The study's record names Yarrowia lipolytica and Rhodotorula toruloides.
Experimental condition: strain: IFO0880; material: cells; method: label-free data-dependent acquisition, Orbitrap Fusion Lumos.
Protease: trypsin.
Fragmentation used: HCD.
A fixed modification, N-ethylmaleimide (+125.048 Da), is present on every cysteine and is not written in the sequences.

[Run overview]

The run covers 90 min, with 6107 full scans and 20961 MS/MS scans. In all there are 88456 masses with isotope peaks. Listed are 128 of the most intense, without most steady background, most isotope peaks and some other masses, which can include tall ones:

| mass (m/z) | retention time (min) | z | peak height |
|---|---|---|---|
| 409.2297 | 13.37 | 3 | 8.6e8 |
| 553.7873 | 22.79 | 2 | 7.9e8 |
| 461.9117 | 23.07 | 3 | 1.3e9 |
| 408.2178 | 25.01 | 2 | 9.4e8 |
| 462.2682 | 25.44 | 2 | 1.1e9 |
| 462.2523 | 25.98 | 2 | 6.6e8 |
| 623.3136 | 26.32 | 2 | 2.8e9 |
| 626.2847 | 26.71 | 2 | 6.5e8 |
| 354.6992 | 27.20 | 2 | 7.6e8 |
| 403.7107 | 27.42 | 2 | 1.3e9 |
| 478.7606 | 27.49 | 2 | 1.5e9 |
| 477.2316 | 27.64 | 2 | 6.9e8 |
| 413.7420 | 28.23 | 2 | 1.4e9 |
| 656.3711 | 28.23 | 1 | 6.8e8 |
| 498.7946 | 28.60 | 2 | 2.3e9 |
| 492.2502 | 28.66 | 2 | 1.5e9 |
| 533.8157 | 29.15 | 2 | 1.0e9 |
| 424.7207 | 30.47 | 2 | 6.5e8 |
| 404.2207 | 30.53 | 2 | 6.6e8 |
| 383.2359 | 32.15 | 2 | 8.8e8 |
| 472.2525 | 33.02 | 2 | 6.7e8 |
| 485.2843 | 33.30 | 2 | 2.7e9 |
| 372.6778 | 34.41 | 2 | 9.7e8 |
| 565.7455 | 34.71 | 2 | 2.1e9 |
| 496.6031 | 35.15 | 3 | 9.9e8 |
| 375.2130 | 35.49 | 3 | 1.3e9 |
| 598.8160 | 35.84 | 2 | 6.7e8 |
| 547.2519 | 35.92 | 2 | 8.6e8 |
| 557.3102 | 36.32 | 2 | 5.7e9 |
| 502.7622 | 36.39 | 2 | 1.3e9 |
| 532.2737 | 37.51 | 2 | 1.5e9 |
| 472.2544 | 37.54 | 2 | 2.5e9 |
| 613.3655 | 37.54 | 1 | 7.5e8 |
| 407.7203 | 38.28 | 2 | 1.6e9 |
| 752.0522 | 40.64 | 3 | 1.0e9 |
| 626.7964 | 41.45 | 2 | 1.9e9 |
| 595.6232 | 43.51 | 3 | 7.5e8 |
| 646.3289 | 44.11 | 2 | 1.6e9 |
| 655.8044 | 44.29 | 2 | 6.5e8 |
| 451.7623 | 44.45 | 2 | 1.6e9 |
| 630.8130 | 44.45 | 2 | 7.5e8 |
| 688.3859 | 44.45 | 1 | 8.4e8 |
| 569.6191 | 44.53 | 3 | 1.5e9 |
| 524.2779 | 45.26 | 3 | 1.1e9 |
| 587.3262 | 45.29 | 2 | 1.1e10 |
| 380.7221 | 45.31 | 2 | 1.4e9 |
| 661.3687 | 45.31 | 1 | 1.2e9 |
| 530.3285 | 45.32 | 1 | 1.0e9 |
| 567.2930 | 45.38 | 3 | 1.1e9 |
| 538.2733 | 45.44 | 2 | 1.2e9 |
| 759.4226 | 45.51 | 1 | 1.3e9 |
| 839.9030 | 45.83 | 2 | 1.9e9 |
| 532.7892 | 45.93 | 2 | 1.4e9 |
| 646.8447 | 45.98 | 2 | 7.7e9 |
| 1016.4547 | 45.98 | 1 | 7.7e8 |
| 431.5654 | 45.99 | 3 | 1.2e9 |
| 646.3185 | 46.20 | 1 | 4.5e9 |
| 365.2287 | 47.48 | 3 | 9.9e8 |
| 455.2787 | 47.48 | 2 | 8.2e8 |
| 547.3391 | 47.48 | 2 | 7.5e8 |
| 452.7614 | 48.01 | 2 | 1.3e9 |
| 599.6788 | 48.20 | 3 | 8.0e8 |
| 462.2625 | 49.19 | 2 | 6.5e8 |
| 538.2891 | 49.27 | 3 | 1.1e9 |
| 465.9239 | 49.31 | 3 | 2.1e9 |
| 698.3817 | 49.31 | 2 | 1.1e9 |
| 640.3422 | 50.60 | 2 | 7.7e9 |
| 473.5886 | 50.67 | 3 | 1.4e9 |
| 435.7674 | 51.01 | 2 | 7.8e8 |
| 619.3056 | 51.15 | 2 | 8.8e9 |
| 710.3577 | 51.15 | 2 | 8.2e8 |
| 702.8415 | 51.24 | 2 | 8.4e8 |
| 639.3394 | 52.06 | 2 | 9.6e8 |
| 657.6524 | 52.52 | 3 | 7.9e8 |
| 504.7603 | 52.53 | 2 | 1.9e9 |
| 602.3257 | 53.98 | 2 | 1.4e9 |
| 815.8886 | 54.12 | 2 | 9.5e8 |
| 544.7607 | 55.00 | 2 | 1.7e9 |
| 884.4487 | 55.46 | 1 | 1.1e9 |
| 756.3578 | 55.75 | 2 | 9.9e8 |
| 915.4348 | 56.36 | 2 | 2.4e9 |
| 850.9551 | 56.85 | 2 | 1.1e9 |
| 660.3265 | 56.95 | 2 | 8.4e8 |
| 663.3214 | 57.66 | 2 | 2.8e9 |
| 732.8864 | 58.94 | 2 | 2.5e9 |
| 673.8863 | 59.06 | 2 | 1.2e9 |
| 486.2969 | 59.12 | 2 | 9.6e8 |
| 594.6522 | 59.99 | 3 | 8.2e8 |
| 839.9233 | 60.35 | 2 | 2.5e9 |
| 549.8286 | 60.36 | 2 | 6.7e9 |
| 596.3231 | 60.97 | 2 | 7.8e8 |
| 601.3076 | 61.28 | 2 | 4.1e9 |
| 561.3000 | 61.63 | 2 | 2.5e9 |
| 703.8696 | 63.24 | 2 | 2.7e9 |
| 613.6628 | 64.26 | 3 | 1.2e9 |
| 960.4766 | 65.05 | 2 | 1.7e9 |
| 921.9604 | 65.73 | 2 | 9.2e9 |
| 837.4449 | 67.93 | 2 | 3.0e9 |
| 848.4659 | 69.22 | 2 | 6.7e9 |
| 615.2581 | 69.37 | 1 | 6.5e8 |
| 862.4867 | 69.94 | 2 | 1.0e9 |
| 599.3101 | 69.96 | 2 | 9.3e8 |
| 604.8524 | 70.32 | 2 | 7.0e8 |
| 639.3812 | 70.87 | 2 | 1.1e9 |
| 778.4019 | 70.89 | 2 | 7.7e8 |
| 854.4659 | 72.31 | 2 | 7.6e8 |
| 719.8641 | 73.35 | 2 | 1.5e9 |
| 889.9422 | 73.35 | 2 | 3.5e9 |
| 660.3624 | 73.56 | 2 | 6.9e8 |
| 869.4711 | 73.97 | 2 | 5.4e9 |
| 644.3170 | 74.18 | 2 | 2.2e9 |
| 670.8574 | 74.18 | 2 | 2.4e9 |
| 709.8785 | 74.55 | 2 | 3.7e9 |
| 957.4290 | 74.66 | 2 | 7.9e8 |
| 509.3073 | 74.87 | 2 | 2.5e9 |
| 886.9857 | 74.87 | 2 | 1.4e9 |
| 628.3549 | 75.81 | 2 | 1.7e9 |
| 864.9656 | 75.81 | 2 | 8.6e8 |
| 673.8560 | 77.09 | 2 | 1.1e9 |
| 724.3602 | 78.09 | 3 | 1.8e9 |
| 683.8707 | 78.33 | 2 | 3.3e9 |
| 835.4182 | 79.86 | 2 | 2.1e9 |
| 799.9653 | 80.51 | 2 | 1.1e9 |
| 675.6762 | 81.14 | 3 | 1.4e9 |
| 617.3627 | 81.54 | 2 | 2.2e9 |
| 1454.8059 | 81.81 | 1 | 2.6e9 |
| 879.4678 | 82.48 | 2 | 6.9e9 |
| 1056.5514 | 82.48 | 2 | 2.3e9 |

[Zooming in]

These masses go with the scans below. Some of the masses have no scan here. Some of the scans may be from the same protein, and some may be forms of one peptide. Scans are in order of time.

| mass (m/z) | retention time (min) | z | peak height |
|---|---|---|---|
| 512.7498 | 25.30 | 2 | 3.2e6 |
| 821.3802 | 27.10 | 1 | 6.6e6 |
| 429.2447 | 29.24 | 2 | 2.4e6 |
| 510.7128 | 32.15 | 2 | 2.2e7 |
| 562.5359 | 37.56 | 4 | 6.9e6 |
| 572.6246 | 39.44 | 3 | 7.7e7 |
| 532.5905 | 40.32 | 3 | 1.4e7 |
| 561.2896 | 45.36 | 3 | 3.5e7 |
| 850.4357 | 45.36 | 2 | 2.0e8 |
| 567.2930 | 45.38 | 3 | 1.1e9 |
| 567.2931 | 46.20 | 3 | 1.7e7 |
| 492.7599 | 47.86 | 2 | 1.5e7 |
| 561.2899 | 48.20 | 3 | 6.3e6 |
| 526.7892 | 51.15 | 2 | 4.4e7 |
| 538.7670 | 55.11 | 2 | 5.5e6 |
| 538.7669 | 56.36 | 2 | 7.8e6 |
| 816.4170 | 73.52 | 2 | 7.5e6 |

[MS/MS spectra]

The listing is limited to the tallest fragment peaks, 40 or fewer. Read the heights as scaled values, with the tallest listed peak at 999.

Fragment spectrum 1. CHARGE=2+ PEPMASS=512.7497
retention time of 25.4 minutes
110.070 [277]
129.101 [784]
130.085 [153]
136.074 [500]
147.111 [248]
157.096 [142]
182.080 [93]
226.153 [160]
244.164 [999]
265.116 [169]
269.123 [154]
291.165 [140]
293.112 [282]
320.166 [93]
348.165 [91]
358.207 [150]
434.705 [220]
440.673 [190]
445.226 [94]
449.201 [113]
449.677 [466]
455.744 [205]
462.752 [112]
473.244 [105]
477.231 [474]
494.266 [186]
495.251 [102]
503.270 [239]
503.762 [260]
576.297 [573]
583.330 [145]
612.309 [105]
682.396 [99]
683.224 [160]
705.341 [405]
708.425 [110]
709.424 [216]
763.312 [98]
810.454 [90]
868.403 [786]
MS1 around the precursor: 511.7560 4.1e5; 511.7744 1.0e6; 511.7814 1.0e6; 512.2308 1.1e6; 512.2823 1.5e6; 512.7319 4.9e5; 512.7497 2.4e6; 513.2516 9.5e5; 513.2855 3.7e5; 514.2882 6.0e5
Annotated peaks:
| m/z | ion |
|---|---|
| 147.111 | y1 |
| 291.165 | y3 |
| 477.231 | y5 |
| 576.297 | y6 |
| 705.341 | y7 |
| 868.403 | y8 |
| 434.705 | y8++ |
| 157.096 | b2 |
| 449.201 | b4 |
| 130.085 | y1-NH3 |
| 129.101 | a2 |
| 265.116 | int. YE-CO |
| 293.112 | int. YE |
| 136.074 | imm. Y |
Likeliest peptide: GVYEVGESGK
Estimated confidence: near certain
Not ruled out: none
Source protein: Nucleoporin nup189 (FGENESH: predicted gene_14.92, A0A0K3CTW7)

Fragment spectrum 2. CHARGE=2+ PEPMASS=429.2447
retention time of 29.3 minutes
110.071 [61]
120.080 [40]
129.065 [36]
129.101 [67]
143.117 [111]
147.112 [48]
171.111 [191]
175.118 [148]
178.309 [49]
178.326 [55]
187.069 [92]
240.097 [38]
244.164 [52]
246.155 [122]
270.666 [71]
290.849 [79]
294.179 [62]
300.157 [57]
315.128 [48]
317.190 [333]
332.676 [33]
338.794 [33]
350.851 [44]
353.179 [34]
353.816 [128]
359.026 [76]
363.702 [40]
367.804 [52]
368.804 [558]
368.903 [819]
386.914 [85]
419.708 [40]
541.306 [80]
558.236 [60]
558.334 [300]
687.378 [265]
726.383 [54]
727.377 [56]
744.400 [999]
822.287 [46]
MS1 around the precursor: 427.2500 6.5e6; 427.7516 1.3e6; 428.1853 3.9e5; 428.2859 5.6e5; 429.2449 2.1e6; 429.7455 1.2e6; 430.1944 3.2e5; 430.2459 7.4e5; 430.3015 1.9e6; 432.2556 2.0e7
Annotated peaks:
| m/z | ion |
|---|---|
| 175.118 | y1 |
| 246.155 | y2 |
| 317.190 | y3 |
| 558.334 | y6 |
| 687.378 | y7 |
| 171.111 | b2 |
| 300.157 | b3 |
| 541.306 | b6 |
| 353.179 | b4-H2O |
| 143.117 | a2 |
Likeliest peptide: AVEAGLAAR
Estimated confidence: very likely
Not ruled out: none
Source protein: Nucleoporin nup189 (FGENESH: predicted gene_14.92, A0A0K3CTW7)

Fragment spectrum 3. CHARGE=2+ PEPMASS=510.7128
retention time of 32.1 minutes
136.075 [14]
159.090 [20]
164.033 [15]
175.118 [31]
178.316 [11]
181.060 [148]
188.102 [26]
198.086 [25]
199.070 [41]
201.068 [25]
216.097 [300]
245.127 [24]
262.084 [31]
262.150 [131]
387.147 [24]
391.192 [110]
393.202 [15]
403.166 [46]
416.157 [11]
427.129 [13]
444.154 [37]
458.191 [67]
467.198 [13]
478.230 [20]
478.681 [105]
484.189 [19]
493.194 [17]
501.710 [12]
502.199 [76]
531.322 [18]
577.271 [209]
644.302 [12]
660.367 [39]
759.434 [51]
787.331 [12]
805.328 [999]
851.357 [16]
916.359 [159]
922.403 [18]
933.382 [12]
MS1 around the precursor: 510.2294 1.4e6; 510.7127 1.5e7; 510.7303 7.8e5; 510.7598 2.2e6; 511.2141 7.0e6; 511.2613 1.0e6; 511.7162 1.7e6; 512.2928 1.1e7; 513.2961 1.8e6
Annotated peaks:
| m/z | ion |
|---|---|
| 175.118 | y1 |
| 262.150 | y2 |
| 391.192 | y3 |
| 577.271 | y4 |
| 805.328 | y5 |
| 403.166 | y5++ |
| 933.382 | y6 |
| 467.198 | y6++ |
| 216.097 | b2 |
| 444.154 | b3 |
| 245.127 | y2-NH3 |
| 916.359 | y6-NH3 |
| 458.191 | y6-H2O++ |
| 198.086 | b2-H2O |
| 199.070 | b2-NH3 |
| 427.129 | b3-NH3 |
| 188.102 | a2 |
| 416.157 | a3 |
| 501.710 | precursor-H2O++ |
| 502.199 | precursor-NH3++ |
| 159.090 | imm. W |
Likeliest peptide: SQCWESR
Estimated confidence: near certain
Not ruled out: none
Source protein: Cytochromec oxidase, subunit VIb (Rt10032_c03g1602, A0A511KC84)

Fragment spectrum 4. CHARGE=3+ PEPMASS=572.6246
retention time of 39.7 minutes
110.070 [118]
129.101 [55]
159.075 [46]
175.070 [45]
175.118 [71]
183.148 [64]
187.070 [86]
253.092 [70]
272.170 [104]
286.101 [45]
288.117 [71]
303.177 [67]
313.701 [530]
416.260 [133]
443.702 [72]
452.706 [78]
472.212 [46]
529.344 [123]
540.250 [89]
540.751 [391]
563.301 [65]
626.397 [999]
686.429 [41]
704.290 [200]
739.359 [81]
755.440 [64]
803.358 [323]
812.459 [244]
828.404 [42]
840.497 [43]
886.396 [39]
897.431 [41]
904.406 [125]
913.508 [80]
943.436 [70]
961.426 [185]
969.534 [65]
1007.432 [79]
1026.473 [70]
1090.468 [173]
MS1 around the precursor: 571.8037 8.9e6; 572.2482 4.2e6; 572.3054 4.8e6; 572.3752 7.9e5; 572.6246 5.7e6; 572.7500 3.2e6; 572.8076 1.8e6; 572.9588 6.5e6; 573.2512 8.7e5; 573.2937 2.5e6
Annotated peaks:
| m/z | ion |
|---|---|
| 175.118 | y1 |
| 303.177 | y2 |
| 416.260 | y3 |
| 529.344 | y4 |
| 626.397 | y5 |
| 313.701 | y5++ |
| 755.440 | y6 |
| 812.459 | y7 |
| 913.508 | y8 |
| 704.290 | b6 |
| 803.358 | b7 |
| 904.406 | b8 |
| 452.706 | b8++ |
| 961.426 | b9 |
| 1090.468 | b10 |
| 739.359 | b7-CH4SO |
| 886.396 | b8-H2O |
| 443.702 | b8-H2O++ |
| 897.431 | b9-CH4SO |
| 472.212 | b9-H2O++ |
| 1026.473 | b10-CH4SO |
| 159.075 | int. TG |
| 187.070 | int. GE |
| 288.117 | int. TGE |
Likeliest peptide: KPM[Oxidation]TDDVTGEPLIQR
Estimated confidence: near certain
Not ruled out: none
Source protein: Adenylate kinase (FGENESH: predicted gene_7.363, A0A0K3CHK1)

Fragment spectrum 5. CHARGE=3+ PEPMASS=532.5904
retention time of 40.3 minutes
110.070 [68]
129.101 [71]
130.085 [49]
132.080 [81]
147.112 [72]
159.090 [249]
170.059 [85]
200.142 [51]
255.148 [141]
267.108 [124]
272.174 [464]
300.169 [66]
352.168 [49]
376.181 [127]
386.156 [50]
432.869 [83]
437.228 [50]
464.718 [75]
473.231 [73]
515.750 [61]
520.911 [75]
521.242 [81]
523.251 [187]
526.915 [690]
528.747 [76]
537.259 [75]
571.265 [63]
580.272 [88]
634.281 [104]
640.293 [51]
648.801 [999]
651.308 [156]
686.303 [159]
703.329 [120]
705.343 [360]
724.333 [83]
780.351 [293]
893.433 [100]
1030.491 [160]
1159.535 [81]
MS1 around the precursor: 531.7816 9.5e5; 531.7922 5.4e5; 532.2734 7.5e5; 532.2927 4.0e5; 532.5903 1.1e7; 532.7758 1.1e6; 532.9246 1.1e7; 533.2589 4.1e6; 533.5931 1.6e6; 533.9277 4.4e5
Annotated peaks:
| m/z | ion |
|---|---|
| 147.112 | y1 |
| 376.181 | y4 |
| 523.251 | y5 |
| 651.308 | y6 |
| 780.351 | y7 |
| 893.433 | y8 |
| 1030.491 | y9 |
| 515.750 | y9++ |
| 1159.535 | y10 |
| 580.272 | y10++ |
| 648.801 | y11++ |
| 432.869 | y11+++ |
| 705.343 | y12++ |
| 300.169 | b2 |
| 437.228 | b3 |
| 703.329 | b5 |
| 352.168 | b5++ |
| 473.231 | b7++ |
| 537.259 | b8++ |
| 129.101 | y1-H2O |
| 130.085 | y1-NH3 |
| 634.281 | y6-NH3 |
| 571.265 | y10-H2O++ |
| 640.293 | y11-NH3++ |
| 528.747 | b8-NH3++ |
| 272.174 | a2 |
| 526.915 | precursor-NH3+++ |
| 267.108 | int. HE |
| 110.070 | imm. H |
| 159.090 | imm. W |
Likeliest peptide: WIHEHIEQFGGDK
Estimated confidence: near certain
Not ruled out: none
Source protein: Alpha/Beta hydrolase fold (AAT19DRAFT_16688, A0A2T0A418)

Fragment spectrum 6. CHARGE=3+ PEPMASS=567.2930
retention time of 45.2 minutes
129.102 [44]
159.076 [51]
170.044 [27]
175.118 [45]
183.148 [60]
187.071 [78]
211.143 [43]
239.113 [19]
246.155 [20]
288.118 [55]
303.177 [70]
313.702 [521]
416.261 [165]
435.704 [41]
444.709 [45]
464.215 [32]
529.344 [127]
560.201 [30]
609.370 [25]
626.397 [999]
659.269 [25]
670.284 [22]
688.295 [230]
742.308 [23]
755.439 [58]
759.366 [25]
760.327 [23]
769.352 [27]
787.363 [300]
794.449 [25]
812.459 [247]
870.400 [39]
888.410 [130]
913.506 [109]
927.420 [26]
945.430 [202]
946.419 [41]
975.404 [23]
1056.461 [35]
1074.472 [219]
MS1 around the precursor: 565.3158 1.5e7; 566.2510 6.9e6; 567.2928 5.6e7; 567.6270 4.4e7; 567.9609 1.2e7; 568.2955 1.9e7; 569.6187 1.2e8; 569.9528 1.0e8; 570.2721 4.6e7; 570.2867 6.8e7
Against scan 4, the neutral mass is about 15.99 Da lighter. The peaks in common include that scan's y2, y3, y4, y5, y5++, y6, y7 and y8. Moved by the same mass, divided by the ion's charge: that scan's b6 to 688.295, b7 to 787.363, b8 to 888.410, b8++ to 444.709, b9 to 945.430.
Annotated peaks:
| m/z | ion |
|---|---|
| 175.118 | y1 |
| 303.177 | y2 |
| 416.261 | y3 |
| 529.344 | y4 |
| 626.397 | y5 |
| 313.702 | y5++ |
| 755.439 | y6 |
| 812.459 | y7 |
| 913.506 | y8 |
| 688.295 | b6 |
| 787.363 | b7 |
| 888.410 | b8 |
| 444.709 | b8++ |
| 945.430 | b9 |
| 1074.472 | b10 |
| 609.370 | y5-NH3 |
| 794.449 | y7-H2O |
| 670.284 | b6-H2O |
| 769.352 | b7-H2O |
| 870.400 | b8-H2O |
| 435.704 | b8-H2O++ |
| 927.420 | b9-H2O |
| 464.215 | b9-H2O++ |
| 1056.461 | b10-H2O |
| 759.366 | a7 |
| 159.076 | int. TG |
| 183.148 | int. PL-CO |
| 187.071 | int. GE |
| 211.143 | int. PL |
| 288.118 | int. TGE |
| 560.201 | int. PMTDD |
| 659.269 | int. PMTDDV |
Likeliest peptide: KPMTDDVTGEPLIQR
Estimated confidence: near certain
Not ruled out: none
Source protein: Adenylate kinase (FGENESH: predicted gene_7.363, A0A0K3CHK1)

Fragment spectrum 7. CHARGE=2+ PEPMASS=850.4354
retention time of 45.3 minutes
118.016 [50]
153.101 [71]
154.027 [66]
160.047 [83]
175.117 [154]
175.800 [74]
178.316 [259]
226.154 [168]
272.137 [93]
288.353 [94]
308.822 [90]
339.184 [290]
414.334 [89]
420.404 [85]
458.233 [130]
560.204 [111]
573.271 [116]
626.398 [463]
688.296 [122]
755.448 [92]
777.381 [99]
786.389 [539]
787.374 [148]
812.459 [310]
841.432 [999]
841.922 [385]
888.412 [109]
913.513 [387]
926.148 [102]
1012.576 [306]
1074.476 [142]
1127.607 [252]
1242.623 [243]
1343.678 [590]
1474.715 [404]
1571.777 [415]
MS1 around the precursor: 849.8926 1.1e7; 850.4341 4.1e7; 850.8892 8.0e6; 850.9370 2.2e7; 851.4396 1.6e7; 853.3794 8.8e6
Same neutral mass as scan 6, in a different charge state and at about the same time. Shared peaks include that scan's b7, b8, b10, y1, y5, y6, y7 and y8.
Annotated peaks:
| m/z | ion |
|---|---|
| 175.117 | y1 |
| 626.398 | y5 |
| 755.448 | y6 |
| 812.459 | y7 |
| 913.513 | y8 |
| 1012.576 | y9 |
| 1127.607 | y10 |
| 1242.623 | y11 |
| 1343.678 | y12 |
| 1474.715 | y13 |
| 1571.777 | y14 |
| 786.389 | y14++ |
| 226.154 | b2 |
| 573.271 | b5 |
| 688.296 | b6 |
| 787.374 | b7 |
| 888.412 | b8 |
| 1074.476 | b10 |
| 777.381 | y14-H2O++ |
| 339.184 | b3-H2O |
| 841.432 | precursor-H2O++ |
| 841.922 | precursor-NH3++ |
| 560.204 | int. PMTDD |
Likeliest peptide: KPMTDDVTGEPLIQR
Estimated confidence: near certain
Not ruled out: none
Source protein: Adenylate kinase (FGENESH: predicted gene_7.363, A0A0K3CHK1)

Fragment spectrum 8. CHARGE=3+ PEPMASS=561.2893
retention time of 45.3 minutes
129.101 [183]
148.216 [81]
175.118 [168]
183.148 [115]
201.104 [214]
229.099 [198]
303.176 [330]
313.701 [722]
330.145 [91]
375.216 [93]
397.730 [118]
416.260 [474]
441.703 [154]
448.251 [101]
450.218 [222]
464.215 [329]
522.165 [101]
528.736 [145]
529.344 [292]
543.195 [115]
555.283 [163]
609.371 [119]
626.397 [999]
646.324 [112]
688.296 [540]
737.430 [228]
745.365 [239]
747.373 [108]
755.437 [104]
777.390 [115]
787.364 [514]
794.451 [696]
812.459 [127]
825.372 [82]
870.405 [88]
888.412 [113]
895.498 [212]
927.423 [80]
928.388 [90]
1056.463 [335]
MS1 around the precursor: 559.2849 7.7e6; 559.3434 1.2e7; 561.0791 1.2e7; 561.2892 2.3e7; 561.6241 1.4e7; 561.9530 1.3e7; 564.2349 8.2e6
Annotated peaks:
| m/z | ion |
|---|---|
| 175.118 | y1 |
| 303.176 | y2 |
| 416.260 | y3 |
| 529.344 | y4 |
| 626.397 | y5 |
| 313.701 | y5++ |
| 737.430 | y6 |
| 794.451 | y7 |
| 397.730 | y7++ |
| 895.498 | y8 |
| 448.251 | y8++ |
| 777.390 | y14++ |
| 688.296 | b6 |
| 787.364 | b7 |
| 888.412 | b8 |
| 1056.463 | b10 |
| 528.736 | b10++ |
| 609.371 | y5-NH3 |
| 870.405 | b8-H2O |
| 927.423 | b9-H2O |
| 464.215 | b9-H2O++ |
| 745.365 | b14-H2O++ |
| 555.283 | precursor-H2O+++ |
| 201.104 | int. PM-CO |
| 229.099 | int. PM |
| 330.145 | int. PMT |
Likeliest peptide: KPMTDDVTGE[Dehydrated]PLIQR
Estimated confidence: long shot
Not ruled out: KPMTDDVT[Dehydrated]GEPLIQR, long shot
Source protein: Adenylate kinase (FGENESH: predicted gene_7.363, A0A0K3CHK1), if the peptide is right

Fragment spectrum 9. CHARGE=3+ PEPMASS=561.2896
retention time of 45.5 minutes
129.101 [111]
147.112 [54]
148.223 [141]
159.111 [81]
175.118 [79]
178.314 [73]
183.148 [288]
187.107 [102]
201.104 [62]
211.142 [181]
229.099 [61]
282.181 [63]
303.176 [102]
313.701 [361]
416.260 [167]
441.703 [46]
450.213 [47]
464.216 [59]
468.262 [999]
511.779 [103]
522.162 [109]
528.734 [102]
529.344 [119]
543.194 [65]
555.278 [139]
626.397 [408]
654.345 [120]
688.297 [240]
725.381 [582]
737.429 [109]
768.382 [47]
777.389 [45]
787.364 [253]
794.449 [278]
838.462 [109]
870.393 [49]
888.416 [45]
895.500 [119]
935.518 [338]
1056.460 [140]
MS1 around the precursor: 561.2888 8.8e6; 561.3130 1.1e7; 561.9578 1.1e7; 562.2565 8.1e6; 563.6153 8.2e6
Relative to scan 7, this peptide measures about 18.01 Da lighter. Shared peaks include that scan's b6, b7, b8, y1 and y5. Shifted by that mass, divided by the ion's charge: scan 7's b10 to 1056.460, y6 to 737.429, y7 to 794.449, y8 to 895.500, y14++ to 777.389.
Annotated peaks:
| m/z | ion |
|---|---|
| 175.118 | y1 |
| 303.176 | y2 |
| 416.260 | y3 |
| 529.344 | y4 |
| 626.397 | y5 |
| 313.701 | y5++ |
| 737.429 | y6 |
| 794.449 | y7 |
| 895.500 | y8 |
| 777.389 | y14++ |
| 688.297 | b6 |
| 787.364 | b7 |
| 888.416 | b8 |
| 1056.460 | b10 |
| 528.734 | b10++ |
| 768.382 | y14-H2O++ |
| 870.393 | b8-H2O |
| 464.216 | b9-H2O++ |
| 555.278 | precursor-H2O+++ |
| 183.148 | int. PL-CO |
| 201.104 | int. PM-CO |
| 211.142 | int. PL |
| 229.099 | int. PM |
Likeliest peptide: KPMTDDVTGE[Dehydrated]PLIQR
Estimated confidence: very likely
Not ruled out: none
Source protein: Adenylate kinase (FGENESH: predicted gene_7.363, A0A0K3CHK1)

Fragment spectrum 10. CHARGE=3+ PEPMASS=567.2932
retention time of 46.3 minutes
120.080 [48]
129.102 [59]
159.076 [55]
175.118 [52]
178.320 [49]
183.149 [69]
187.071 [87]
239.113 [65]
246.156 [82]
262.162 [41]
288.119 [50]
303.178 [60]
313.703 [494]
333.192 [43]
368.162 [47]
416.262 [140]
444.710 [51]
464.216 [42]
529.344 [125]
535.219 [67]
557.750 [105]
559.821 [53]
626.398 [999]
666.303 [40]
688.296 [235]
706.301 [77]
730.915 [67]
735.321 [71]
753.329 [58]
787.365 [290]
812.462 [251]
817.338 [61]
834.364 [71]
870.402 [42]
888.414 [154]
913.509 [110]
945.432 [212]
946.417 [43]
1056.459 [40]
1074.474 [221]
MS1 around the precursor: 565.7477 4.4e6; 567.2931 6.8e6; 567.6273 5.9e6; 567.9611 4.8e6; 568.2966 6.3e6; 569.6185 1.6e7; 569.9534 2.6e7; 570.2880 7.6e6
Same precursor as scan 6. Recurring here: scan 6's y1, y2, y3, y4, y5, y5++, y7 and y8.
Annotated peaks:
| m/z | ion |
|---|---|
| 175.118 | y1 |
| 303.178 | y2 |
| 416.262 | y3 |
| 529.344 | y4 |
| 626.398 | y5 |
| 313.703 | y5++ |
| 812.462 | y7 |
| 913.509 | y8 |
| 688.296 | b6 |
| 787.365 | b7 |
| 888.414 | b8 |
| 444.710 | b8++ |
| 945.432 | b9 |
| 1074.474 | b10 |
| 870.402 | b8-H2O |
| 464.216 | b9-H2O++ |
| 1056.459 | b10-H2O |
| 159.076 | int. TG |
| 187.071 | int. GE |
| 288.119 | int. TGE |
Likeliest peptide: KPMTDDVTGEPLIQR
Estimated confidence: near certain
Not ruled out: none
Source protein: Adenylate kinase (FGENESH: predicted gene_7.363, A0A0K3CHK1)

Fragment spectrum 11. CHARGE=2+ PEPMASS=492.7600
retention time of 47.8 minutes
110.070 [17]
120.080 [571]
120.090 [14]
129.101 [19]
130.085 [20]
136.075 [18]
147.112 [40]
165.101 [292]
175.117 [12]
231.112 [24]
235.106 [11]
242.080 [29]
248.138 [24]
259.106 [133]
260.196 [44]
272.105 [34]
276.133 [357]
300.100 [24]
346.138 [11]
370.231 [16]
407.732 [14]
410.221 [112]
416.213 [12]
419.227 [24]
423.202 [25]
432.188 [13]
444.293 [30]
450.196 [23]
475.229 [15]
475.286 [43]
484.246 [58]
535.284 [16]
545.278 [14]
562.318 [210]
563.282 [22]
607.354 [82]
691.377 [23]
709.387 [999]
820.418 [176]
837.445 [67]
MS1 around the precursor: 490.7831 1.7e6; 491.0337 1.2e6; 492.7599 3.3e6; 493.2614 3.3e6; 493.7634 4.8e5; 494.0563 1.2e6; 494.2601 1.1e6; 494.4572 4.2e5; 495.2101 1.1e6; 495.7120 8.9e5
Annotated peaks:
| m/z | ion |
|---|---|
| 147.112 | y1 |
| 260.196 | y2 |
| 475.286 | y4 |
| 562.318 | y5 |
| 709.387 | y6 |
| 837.445 | y7 |
| 419.227 | y7++ |
| 276.133 | b2 |
| 423.202 | b3 |
| 129.101 | y1-H2O |
| 130.085 | y1-NH3 |
| 691.377 | y6-H2O |
| 820.418 | y7-NH3 |
| 410.221 | y7-H2O++ |
| 259.106 | b2-NH3 |
| 248.138 | a2 |
| 484.246 | precursor-NH3++ |
| 235.106 | int. FS |
| 416.213 | int. SSQL |
| 450.196 | int. QFSS |
| 120.080 | imm. F |
Likeliest peptide: FQFSSQLK
Estimated confidence: near certain
Not ruled out: none
Source protein: BY PROTMAP: gi|342320632|gb|EGU12571.1| Endoplasmic reticulum Ca-transporting P-type ATPase [Rhodotorula glutinis ATCC 204091] (FGENESH: predicted gene_1.103, A0A0K3C6G6)

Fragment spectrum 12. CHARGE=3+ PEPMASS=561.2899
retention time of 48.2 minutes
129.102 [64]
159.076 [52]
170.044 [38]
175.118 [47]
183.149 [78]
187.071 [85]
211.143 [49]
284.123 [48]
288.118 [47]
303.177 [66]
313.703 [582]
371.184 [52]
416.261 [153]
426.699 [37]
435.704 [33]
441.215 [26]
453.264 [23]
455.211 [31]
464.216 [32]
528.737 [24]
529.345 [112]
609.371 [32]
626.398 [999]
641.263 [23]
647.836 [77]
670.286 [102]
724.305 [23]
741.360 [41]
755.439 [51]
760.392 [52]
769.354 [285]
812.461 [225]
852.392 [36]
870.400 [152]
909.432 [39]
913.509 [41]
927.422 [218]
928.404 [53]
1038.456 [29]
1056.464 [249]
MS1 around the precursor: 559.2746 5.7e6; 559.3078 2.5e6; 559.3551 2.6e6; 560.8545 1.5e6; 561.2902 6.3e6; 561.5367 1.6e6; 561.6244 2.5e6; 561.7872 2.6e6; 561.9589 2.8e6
Annotated peaks:
| m/z | ion |
|---|---|
| 175.118 | y1 |
| 303.177 | y2 |
| 416.261 | y3 |
| 529.345 | y4 |
| 626.398 | y5 |
| 313.703 | y5++ |
| 755.439 | y6 |
| 812.461 | y7 |
| 913.509 | y8 |
| 670.286 | b6 |
| 769.354 | b7 |
| 870.400 | b8 |
| 435.704 | b8++ |
| 927.422 | b9 |
| 464.216 | b9++ |
| 1056.464 | b10 |
| 528.737 | b10++ |
| 609.371 | y5-NH3 |
| 441.215 | b4-NH3 |
| 852.392 | b8-H2O |
| 426.699 | b8-H2O++ |
| 455.211 | b9-H2O++ |
| 1038.456 | b10-H2O |
| 741.360 | a7 |
| 159.076 | int. TG |
| 183.149 | int. PL-CO |
| 187.071 | int. GE |
| 211.143 | int. PL |
| 284.123 | int. GEP |
| 288.118 | int. TGE |
| 641.263 | int. PMTD[Dehydrated]DV |
Likeliest peptide: KPMTD[Dehydrated]DVTGEPLIQR
Estimated confidence: long shot
Not ruled out: KPMTDD[Dehydrated]VTGEPLIQR, long shot; KPMT[Dehydrated]DDVTGEPLIQR, long shot
Source protein: Adenylate kinase (FGENESH: predicted gene_7.363, A0A0K3CHK1)

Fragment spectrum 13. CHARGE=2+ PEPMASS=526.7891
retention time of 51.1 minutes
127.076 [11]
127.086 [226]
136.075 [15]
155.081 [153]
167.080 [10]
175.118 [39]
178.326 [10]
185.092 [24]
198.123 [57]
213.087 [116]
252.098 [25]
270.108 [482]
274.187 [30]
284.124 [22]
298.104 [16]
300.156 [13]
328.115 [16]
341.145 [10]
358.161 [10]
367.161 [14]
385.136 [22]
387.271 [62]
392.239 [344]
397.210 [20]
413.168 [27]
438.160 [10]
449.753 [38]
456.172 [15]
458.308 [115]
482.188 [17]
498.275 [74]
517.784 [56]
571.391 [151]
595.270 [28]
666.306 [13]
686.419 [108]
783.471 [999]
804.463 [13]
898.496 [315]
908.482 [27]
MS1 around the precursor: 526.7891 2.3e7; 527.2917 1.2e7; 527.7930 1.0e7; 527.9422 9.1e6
Annotated peaks:
| m/z | ion |
|---|---|
| 175.118 | y1 |
| 274.187 | y2 |
| 387.271 | y3 |
| 458.308 | y4 |
| 571.391 | y5 |
| 686.419 | y6 |
| 783.471 | y7 |
| 392.239 | y7++ |
| 898.496 | y8 |
| 449.753 | y8++ |
| 498.275 | y9++ |
| 155.081 | b2 |
| 270.108 | b3 |
| 367.161 | b4 |
| 482.188 | b5 |
| 595.270 | b6 |
| 666.306 | b7 |
| 252.098 | b3-H2O |
| 127.086 | a2 |
| 517.784 | precursor-H2O++ |
| 185.092 | int. PD-CO |
| 213.087 | int. PD |
| 300.156 | int. DLA |
| 328.115 | int. DPD |
| 397.210 | int. PDLA |
Likeliest peptide: GPDPDLAIVR
Estimated confidence: near certain
Not ruled out: none
Source protein: RHTO0S21e02454g1_1 (NBP35, A0A061BG70)

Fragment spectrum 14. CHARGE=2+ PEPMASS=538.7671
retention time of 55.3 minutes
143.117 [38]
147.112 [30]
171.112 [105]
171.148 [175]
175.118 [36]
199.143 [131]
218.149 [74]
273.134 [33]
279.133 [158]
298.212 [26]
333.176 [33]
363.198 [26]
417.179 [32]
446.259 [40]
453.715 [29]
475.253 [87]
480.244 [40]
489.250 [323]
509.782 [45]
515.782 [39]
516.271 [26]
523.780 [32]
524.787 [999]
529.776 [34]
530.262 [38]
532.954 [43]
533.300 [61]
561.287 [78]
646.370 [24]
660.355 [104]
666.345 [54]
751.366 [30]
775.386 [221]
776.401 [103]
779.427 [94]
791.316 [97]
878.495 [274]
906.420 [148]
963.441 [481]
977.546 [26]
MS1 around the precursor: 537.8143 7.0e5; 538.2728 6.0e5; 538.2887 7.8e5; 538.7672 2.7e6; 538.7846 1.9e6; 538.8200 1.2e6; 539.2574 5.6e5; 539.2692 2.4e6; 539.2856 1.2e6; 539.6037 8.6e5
Annotated peaks:
| m/z | ion |
|---|---|
| 147.112 | y1 |
| 218.149 | y2 |
| 333.176 | y3 |
| 446.259 | y4 |
| 561.287 | y5 |
| 660.355 | y6 |
| 775.386 | y7 |
| 906.420 | y8 |
| 453.715 | y8++ |
| 963.441 | y9 |
| 171.112 | b2 |
| 417.179 | b4 |
| 143.117 | a2 |
Likeliest peptide: IGMDVDLDAK
Estimated confidence: near certain
Not ruled out: none
Source protein: BY PROTMAP: gi|342320632|gb|EGU12571.1| Endoplasmic reticulum Ca-transporting P-type ATPase [Rhodotorula glutinis ATCC 204091] (FGENESH: predicted gene_1.103, A0A0K3C6G6)

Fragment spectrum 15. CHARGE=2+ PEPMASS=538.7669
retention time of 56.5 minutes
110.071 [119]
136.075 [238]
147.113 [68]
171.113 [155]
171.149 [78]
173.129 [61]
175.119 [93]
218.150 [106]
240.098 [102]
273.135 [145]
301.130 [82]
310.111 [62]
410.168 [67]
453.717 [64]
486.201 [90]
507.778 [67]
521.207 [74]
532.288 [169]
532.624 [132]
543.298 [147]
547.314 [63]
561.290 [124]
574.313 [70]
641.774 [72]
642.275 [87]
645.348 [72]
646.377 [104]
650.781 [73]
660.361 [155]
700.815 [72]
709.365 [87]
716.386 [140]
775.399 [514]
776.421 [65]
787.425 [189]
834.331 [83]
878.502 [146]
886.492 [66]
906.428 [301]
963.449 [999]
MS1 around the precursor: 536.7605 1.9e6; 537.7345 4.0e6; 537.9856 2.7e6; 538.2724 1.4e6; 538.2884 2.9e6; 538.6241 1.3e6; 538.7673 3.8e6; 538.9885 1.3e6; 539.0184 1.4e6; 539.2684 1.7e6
Same precursor as scan 14. The peaks in common include that scan's b2, y1, y2, y5, y6, y8, y8++ and y9.
Annotated peaks:
| m/z | ion |
|---|---|
| 147.113 | y1 |
| 218.150 | y2 |
| 561.290 | y5 |
| 660.361 | y6 |
| 906.428 | y8 |
| 453.717 | y8++ |
| 963.449 | y9 |
| 171.113 | b2 |
Likeliest peptide: IGMDVDLDAK
Estimated confidence: near certain
Not ruled out: none
Source protein: BY PROTMAP: gi|342320632|gb|EGU12571.1| Endoplasmic reticulum Ca-transporting P-type ATPase [Rhodotorula glutinis ATCC 204091] (FGENESH: predicted gene_1.103, A0A0K3C6G6)

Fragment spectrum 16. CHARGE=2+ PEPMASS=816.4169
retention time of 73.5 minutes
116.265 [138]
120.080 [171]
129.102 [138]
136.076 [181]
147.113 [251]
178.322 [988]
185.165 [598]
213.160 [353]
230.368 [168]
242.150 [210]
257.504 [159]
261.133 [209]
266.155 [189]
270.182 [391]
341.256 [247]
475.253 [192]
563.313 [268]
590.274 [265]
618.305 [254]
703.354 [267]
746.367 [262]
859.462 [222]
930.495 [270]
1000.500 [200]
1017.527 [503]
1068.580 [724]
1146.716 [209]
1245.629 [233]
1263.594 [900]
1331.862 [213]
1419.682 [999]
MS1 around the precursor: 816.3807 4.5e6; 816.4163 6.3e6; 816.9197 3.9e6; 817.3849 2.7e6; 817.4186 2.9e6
Annotated peaks:
| m/z | ion |
|---|---|
| 147.113 | y1 |
| 475.253 | y4 |
| 590.274 | y5 |
| 703.354 | y6 |
| 930.495 | y8 |
| 1017.527 | y9 |
| 1263.594 | y11 |
| 1419.682 | y13 |
| 213.160 | b2 |
| 270.182 | b3 |
| 129.102 | y1-H2O |
| 1000.500 | y9-NH3 |
| 185.165 | a2 |
Likeliest peptide: VIGVDMSNIIDEAQK
Estimated confidence: near certain
Not ruled out: none
Source protein: type I protein arginine methyltransferase (Rt10032_c03g1724, A0A511KBF0)

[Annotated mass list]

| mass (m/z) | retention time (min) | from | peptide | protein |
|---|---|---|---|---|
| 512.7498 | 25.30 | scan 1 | GVYEVGESGK | Nucleoporin nup189 (A0A0K3CTW7) |
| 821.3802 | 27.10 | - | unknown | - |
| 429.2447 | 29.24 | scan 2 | AVEAGLAAR | Nucleoporin nup189 (A0A0K3CTW7) |
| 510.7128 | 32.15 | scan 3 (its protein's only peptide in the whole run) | SQCWESR | Cytochromec oxidase, subunit VIb (A0A511KC84) (rests on one peptide) |
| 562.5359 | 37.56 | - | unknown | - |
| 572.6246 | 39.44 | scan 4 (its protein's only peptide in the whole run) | KPM[Oxidation]TDDVTGEPLIQR | Adenylate kinase (A0A0K3CHK1) (rests on one peptide) |
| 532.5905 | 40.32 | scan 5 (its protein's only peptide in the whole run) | WIHEHIEQFGGDK | Alpha/Beta hydrolase fold (A0A2T0A418) (rests on one peptide) |
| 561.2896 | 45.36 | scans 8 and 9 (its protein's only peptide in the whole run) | KPMTDDVTGE[Dehydrated]PLIQR | Adenylate kinase (A0A0K3CHK1) (rests on one peptide) |
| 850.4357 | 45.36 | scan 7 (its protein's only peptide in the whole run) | KPMTDDVTGEPLIQR | Adenylate kinase (A0A0K3CHK1) (rests on one peptide) |
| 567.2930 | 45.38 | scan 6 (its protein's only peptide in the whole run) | KPMTDDVTGEPLIQR | Adenylate kinase (A0A0K3CHK1) (rests on one peptide) |
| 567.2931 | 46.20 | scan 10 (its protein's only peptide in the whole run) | KPMTDDVTGEPLIQR | Adenylate kinase (A0A0K3CHK1) (rests on one peptide) |
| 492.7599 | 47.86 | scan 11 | FQFSSQLK | BY PROTMAP: gi|342320632|gb|EGU12571.1| Endoplasmic reticulum Ca-transporting P-type ATPase [Rhodotorula glutinis ATCC 204091] (A0A0K3C6G6) |
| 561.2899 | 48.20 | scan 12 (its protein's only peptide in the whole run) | KPMTD[Dehydrated]DVTGEPLIQR (site uncertain) | Adenylate kinase (A0A0K3CHK1) (rests on one peptide) |
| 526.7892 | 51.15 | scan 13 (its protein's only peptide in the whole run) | GPDPDLAIVR | NBP35 (rests on one peptide) |
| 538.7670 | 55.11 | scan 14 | IGMDVDLDAK | BY PROTMAP: gi|342320632|gb|EGU12571.1| Endoplasmic reticulum Ca-transporting P-type ATPase [Rhodotorula glutinis ATCC 204091] (A0A0K3C6G6) |
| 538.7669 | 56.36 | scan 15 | IGMDVDLDAK | BY PROTMAP: gi|342320632|gb|EGU12571.1| Endoplasmic reticulum Ca-transporting P-type ATPase [Rhodotorula glutinis ATCC 204091] (A0A0K3C6G6) |
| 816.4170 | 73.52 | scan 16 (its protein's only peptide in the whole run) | VIGVDMSNIIDEAQK | type I protein arginine methyltransferase (A0A511KBF0) (rests on one peptide) |

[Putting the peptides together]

- Scans 1 and 2: 2 peptides of Nucleoporin nup189 (FGENESH: predicted gene_14.92, A0A0K3CTW7). These scans cover residues 225-233 and 308-317 of its 982 residues.
- Scans 11, 14 and 15: 2 peptides of BY PROTMAP: gi|342320632|gb|EGU12571.1| Endoplasmic reticulum Ca-transporting P-type ATPase [Rhodotorula glutinis ATCC 204091] (FGENESH: predicted gene_1.103, A0A0K3C6G6). These scans cover residues 658-665 and 1146-1155 of its 1978 residues.